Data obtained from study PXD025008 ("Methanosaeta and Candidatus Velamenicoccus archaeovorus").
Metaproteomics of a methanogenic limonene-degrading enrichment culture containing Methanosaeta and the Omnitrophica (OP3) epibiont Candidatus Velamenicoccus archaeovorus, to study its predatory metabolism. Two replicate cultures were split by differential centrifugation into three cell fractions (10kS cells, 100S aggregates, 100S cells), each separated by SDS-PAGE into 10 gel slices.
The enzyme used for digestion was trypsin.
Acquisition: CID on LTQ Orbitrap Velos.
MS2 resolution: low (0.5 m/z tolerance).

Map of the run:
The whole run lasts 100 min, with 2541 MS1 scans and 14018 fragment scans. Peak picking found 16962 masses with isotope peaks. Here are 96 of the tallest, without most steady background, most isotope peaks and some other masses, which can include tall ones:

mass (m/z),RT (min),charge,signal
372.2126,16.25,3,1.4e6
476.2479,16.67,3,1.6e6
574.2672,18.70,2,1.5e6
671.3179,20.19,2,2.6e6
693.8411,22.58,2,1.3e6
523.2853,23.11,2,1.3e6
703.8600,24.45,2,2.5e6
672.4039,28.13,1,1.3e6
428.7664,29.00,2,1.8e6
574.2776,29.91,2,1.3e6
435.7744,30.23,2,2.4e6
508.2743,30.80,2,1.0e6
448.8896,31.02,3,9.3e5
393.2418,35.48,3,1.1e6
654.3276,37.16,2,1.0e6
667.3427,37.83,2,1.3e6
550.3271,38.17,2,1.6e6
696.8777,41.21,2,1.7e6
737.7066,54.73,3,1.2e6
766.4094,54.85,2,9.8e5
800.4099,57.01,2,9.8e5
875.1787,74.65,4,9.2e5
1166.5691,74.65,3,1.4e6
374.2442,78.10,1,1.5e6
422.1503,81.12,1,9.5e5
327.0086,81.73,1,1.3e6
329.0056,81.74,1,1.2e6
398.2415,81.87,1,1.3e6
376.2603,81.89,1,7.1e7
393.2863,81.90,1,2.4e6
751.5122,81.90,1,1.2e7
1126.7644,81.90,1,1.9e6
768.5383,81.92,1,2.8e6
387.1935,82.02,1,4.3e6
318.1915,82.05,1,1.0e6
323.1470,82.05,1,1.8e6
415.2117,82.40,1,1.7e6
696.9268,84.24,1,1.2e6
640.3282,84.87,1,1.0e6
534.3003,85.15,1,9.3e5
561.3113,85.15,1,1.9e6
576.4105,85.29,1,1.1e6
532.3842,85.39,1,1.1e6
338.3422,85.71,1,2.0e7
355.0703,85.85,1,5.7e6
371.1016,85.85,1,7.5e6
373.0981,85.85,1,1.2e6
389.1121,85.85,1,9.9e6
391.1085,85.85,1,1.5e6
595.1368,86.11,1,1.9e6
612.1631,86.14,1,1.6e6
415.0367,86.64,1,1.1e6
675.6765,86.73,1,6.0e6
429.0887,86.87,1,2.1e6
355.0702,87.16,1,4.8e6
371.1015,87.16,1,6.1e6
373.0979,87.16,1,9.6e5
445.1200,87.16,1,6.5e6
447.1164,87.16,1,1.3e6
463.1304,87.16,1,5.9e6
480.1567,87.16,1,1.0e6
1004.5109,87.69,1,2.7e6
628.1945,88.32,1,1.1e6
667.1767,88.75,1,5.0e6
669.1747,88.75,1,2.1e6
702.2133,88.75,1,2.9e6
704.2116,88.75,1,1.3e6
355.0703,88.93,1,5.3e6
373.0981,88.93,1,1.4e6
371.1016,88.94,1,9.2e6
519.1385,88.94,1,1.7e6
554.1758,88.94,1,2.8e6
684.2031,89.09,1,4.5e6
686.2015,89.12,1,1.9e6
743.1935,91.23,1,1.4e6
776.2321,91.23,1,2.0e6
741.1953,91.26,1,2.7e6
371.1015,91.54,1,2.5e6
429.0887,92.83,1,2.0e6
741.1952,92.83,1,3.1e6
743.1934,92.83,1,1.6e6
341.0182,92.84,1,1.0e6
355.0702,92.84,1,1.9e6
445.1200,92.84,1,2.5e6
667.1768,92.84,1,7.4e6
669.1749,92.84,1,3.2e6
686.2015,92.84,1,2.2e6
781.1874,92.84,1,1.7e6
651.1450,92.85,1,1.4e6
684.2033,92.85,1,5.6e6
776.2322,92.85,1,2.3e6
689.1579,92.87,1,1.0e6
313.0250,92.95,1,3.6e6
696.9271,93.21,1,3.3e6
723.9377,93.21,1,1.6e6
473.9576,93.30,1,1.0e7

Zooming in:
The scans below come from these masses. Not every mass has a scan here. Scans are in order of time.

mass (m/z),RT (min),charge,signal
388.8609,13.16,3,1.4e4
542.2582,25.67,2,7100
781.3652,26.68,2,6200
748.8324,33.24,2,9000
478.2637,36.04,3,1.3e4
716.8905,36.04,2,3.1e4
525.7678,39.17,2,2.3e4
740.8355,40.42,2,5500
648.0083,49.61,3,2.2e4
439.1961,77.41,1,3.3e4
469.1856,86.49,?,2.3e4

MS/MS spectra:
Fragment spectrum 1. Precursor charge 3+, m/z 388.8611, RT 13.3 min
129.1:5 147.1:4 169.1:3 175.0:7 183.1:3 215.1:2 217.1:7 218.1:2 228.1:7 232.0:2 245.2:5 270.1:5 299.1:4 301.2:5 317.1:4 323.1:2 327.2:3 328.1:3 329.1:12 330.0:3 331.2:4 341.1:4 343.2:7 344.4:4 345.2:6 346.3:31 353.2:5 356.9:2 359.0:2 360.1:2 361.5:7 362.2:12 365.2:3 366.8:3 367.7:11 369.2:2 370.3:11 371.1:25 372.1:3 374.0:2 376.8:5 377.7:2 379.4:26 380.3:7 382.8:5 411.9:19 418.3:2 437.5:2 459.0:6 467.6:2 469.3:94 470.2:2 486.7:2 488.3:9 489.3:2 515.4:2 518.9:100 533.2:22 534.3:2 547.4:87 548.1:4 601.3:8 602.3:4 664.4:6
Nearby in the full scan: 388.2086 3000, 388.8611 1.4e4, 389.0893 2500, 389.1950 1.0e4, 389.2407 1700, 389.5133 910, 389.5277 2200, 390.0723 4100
ID: AGVDVSM(+15.99)KEGR
Est. probability: 0.99
Labelled peaks:
- 175.0: y1
- 232.0: y2
- 362.2: y6^2
- 411.9: y7^2
- 469.3: y8^2
- 518.9: y9^2
- 346.3: y9^3
- 547.4: y10^2
- 129.1: b2
- 228.1: b3

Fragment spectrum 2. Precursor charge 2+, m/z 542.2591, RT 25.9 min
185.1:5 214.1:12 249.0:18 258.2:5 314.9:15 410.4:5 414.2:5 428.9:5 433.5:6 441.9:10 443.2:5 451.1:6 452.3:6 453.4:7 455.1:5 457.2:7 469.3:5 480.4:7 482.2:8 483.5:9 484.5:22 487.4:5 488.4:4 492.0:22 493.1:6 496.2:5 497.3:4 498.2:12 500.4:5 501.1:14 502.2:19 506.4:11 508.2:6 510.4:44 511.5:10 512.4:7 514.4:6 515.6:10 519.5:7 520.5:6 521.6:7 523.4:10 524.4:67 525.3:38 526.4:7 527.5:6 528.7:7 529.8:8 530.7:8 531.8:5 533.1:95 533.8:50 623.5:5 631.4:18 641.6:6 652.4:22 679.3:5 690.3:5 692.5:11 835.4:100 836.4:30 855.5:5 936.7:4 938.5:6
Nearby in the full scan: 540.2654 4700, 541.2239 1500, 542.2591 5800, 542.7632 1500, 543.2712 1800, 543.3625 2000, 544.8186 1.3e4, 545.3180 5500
ID: TM(+15.99)GFENLQK
Est. probability: 0.35
Could also be: something unlisted (prob. 0.65)
Labelled peaks:
- 502.2: y4
- 631.4: y5
- 835.4: y7
- 492.0: y8^2
- 249.0: b2
- 258.2: y2-NH3
- 679.3: b6-NH3
- 533.1: p-H2O^2
- 836.4: y7 iso1

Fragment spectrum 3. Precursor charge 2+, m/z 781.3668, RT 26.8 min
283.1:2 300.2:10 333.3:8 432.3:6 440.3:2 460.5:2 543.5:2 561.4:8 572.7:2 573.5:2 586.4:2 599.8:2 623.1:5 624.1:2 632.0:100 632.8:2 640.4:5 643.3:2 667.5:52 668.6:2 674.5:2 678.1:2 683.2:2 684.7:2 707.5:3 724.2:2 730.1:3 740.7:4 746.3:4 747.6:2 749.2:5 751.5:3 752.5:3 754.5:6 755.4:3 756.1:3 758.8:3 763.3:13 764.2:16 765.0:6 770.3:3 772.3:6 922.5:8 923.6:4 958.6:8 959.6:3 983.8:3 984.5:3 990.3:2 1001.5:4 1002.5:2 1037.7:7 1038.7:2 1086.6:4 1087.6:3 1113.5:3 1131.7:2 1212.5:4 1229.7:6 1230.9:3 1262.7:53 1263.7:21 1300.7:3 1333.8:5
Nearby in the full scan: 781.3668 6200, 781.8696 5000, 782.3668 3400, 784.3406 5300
ID: NNAPQDM(+15.99)TIEVASR
Est. probability: 0.99
Labelled peaks:
- 333.3: y3
- 432.3: y4
- 561.4: y5
- 674.5: y6
- 922.5: y8
- 1037.7: y9
- 1262.7: y11
- 632.0: y11^2
- 1333.8: y12
- 667.5: y12^2
- 300.2: b3
- 640.4: b6
- 1001.5: b9
- 1229.7: b11
- 1300.7: b12
- 543.5: y5-H2O
- 283.1: b3-NH3
- 984.5: b9-NH3
- 1113.5: b10-NH3
- 1212.5: b11-NH3
- 923.6: y8 iso1
- 1002.5: b9 iso1
- 1038.7: y9 iso1
- 1263.7: y11 iso1

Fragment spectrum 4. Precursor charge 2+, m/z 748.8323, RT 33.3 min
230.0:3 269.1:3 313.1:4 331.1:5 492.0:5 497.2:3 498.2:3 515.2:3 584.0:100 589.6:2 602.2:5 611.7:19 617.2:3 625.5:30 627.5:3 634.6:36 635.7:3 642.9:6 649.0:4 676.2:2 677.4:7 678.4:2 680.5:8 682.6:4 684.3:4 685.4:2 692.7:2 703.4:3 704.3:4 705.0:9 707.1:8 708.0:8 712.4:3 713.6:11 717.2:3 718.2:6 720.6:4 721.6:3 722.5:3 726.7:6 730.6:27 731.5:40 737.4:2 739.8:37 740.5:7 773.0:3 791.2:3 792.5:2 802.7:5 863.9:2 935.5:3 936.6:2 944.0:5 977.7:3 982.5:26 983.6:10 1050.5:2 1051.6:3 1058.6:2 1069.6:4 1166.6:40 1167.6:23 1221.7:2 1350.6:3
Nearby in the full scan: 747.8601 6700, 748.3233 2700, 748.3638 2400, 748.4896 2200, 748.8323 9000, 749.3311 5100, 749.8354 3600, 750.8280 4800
ID: DNTPSPGM(+15.99)ELYEK
Est. probability: 0.99
Labelled peaks:
- 982.5: y8
- 492.0: y8^2
- 1069.6: y9
- 1166.6: y10
- 584.0: y10^2
- 634.6: y11^2
- 230.0: b2
- 331.1: b3
- 515.2: b5
- 1058.6: b10
- 1221.7: b11
- 1350.6: b12
- 1051.6: y9-H2O
- 625.5: y11-H2O^2
- 313.1: b3-H2O
- 497.2: b5-H2O
- 739.8: p-H2O^2
- 983.6: y8 iso1
- 1167.6: y10 iso1

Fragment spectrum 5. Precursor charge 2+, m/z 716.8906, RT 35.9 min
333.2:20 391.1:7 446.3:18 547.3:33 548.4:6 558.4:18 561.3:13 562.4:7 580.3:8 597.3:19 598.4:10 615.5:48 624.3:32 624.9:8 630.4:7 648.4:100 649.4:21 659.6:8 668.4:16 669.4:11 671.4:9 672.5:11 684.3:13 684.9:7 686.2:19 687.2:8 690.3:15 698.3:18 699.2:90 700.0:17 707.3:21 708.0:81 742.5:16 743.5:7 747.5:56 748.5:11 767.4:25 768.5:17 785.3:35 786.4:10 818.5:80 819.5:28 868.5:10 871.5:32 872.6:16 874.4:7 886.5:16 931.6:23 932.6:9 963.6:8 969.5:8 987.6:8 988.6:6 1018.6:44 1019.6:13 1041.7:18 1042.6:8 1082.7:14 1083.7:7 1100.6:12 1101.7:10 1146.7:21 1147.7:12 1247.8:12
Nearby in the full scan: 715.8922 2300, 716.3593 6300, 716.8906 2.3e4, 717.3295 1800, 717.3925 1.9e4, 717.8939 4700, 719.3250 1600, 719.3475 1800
ID: GQTQSLAVTTLGTR
Est. probability: 0.99
Labelled peaks:
- 333.2: y3
- 446.3: y4
- 547.3: y5
- 648.4: y6
- 747.5: y7
- 818.5: y8
- 931.6: y9
- 1018.6: y10
- 1146.7: y11
- 1247.8: y12
- 624.3: y12^2
- 686.2: b7
- 785.3: b8
- 886.5: b9
- 987.6: b10
- 1100.6: b11
- 630.4: y6-H2O
- 597.3: b6-H2O
- 668.4: b7-H2O
- 767.4: b8-H2O
- 868.5: b9-H2O
- 969.5: b10-H2O
- 1082.7: b11-H2O
- 615.5: b6 or y12-H2O^2
- 708.0: p-H2O^2
- 548.4: y5 iso1
- 649.4: y6 iso1
- 687.2: b7 iso1
- 748.5: y7 iso1
- 786.4: b8 iso1
- 819.5: y8 iso1
- 932.6: y9 iso1
- 988.6: b10 iso1
- 1019.6: y10 iso1
- 1101.7: b11 iso1
- 1147.7: y11 iso1

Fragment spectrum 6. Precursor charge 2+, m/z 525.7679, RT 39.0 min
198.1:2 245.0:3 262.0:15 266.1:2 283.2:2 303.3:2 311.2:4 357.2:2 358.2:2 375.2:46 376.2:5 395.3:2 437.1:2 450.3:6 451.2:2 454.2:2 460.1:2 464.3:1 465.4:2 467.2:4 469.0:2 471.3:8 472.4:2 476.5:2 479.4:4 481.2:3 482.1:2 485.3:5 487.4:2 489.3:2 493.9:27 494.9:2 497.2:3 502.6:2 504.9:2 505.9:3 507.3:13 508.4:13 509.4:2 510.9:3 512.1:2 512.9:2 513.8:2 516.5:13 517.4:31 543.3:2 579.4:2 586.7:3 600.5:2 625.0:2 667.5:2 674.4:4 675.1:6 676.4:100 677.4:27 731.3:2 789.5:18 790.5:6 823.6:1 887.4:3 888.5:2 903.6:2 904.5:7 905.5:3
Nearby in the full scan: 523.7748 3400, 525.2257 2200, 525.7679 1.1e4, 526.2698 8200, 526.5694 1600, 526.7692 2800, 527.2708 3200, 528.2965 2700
ID: M(+15.99)NLPEFGVK
Est. probability: 0.99
Labelled peaks:
- 303.3: y3
- 450.3: y4
- 676.4: y6
- 789.5: y7
- 903.6: y8
- 262.0: b2
- 375.2: b3
- 904.5: b8
- 245.0: b2-NH3
- 357.2: b3-H2O
- 731.3: b6-NH3
- 887.4: b8-NH3
- 376.2: b3 iso1
- 451.2: y4 iso1
- 677.4: y6 iso1
- 790.5: y7 iso1
- 888.5: b8-NH3 iso1
- 905.5: b8 iso1

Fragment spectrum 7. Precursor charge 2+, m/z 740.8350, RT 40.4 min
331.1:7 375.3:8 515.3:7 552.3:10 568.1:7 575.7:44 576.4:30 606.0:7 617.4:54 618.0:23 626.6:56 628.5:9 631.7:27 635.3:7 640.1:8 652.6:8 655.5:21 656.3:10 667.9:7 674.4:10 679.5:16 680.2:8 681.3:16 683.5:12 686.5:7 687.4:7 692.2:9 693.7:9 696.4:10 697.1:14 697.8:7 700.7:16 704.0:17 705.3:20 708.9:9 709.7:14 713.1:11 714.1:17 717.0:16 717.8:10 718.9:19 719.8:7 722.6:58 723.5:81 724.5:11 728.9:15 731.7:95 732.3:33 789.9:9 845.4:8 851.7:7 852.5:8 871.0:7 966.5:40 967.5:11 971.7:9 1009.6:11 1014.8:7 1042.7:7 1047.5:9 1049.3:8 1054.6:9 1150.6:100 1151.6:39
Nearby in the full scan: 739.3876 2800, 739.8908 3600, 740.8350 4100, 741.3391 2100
Compared with scan 4, the neutral mass is about 15.99 Da lighter. Recurring here: scan 4's b3 and b5. Shifted by that mass, divided by the ion's charge: that scan's b10 to 1042.7, y8 to 966.5, y10 to 1150.6, y10^2 to 575.7, y11^2 to 626.6.
ID: DNTPSPGMELYEK
Est. probability: 0.99
Labelled peaks:
- 552.3: y4
- 681.3: y5
- 966.5: y8
- 1150.6: y10
- 575.7: y10^2
- 626.6: y11^2
- 683.5: y12^2
- 331.1: b3
- 515.3: b5
- 1042.7: b10
- 852.5: y7-NH3
- 731.7: p-H2O^2
- 967.5: y8 iso1
- 1151.6: y10 iso1

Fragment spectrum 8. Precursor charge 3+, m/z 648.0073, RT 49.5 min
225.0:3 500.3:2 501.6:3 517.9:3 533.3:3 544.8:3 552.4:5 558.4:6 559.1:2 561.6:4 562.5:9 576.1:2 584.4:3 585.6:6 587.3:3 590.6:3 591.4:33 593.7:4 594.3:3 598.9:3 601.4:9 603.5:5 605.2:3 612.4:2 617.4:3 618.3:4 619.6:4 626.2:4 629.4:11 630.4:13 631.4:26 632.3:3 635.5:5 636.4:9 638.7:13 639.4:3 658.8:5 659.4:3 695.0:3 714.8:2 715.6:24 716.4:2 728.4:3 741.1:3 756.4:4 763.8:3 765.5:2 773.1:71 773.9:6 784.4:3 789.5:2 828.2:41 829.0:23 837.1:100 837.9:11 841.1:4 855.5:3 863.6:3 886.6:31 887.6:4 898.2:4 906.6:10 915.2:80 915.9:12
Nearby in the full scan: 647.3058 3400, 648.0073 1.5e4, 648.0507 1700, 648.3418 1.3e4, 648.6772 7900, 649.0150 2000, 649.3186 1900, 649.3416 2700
ID: LGVQDLDIEDEQVVNKK
Est. probability: 0.99
Labelled peaks:
- 587.3: y5
- 544.8: y9^2
- 601.4: y10^2
- 658.8: y11^2
- 773.1: y13^2
- 837.1: y14^2
- 886.6: y15^2
- 591.4: y15^3
- 915.2: y16^2
- 715.6: y6 or y12^2

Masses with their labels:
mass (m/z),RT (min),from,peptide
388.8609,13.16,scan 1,AGVDVSM(+15.99)KEGR
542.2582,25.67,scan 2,TM(+15.99)GFENLQK (only a guess)
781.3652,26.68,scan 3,NNAPQDM(+15.99)TIEVASR
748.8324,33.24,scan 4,DNTPSPGM(+15.99)ELYEK
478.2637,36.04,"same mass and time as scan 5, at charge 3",GQTQSLAVTTLGTR
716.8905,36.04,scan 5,GQTQSLAVTTLGTR
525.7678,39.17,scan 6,M(+15.99)NLPEFGVK
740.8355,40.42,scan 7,DNTPSPGMELYEK
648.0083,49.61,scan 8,LGVQDLDIEDEQVVNKK
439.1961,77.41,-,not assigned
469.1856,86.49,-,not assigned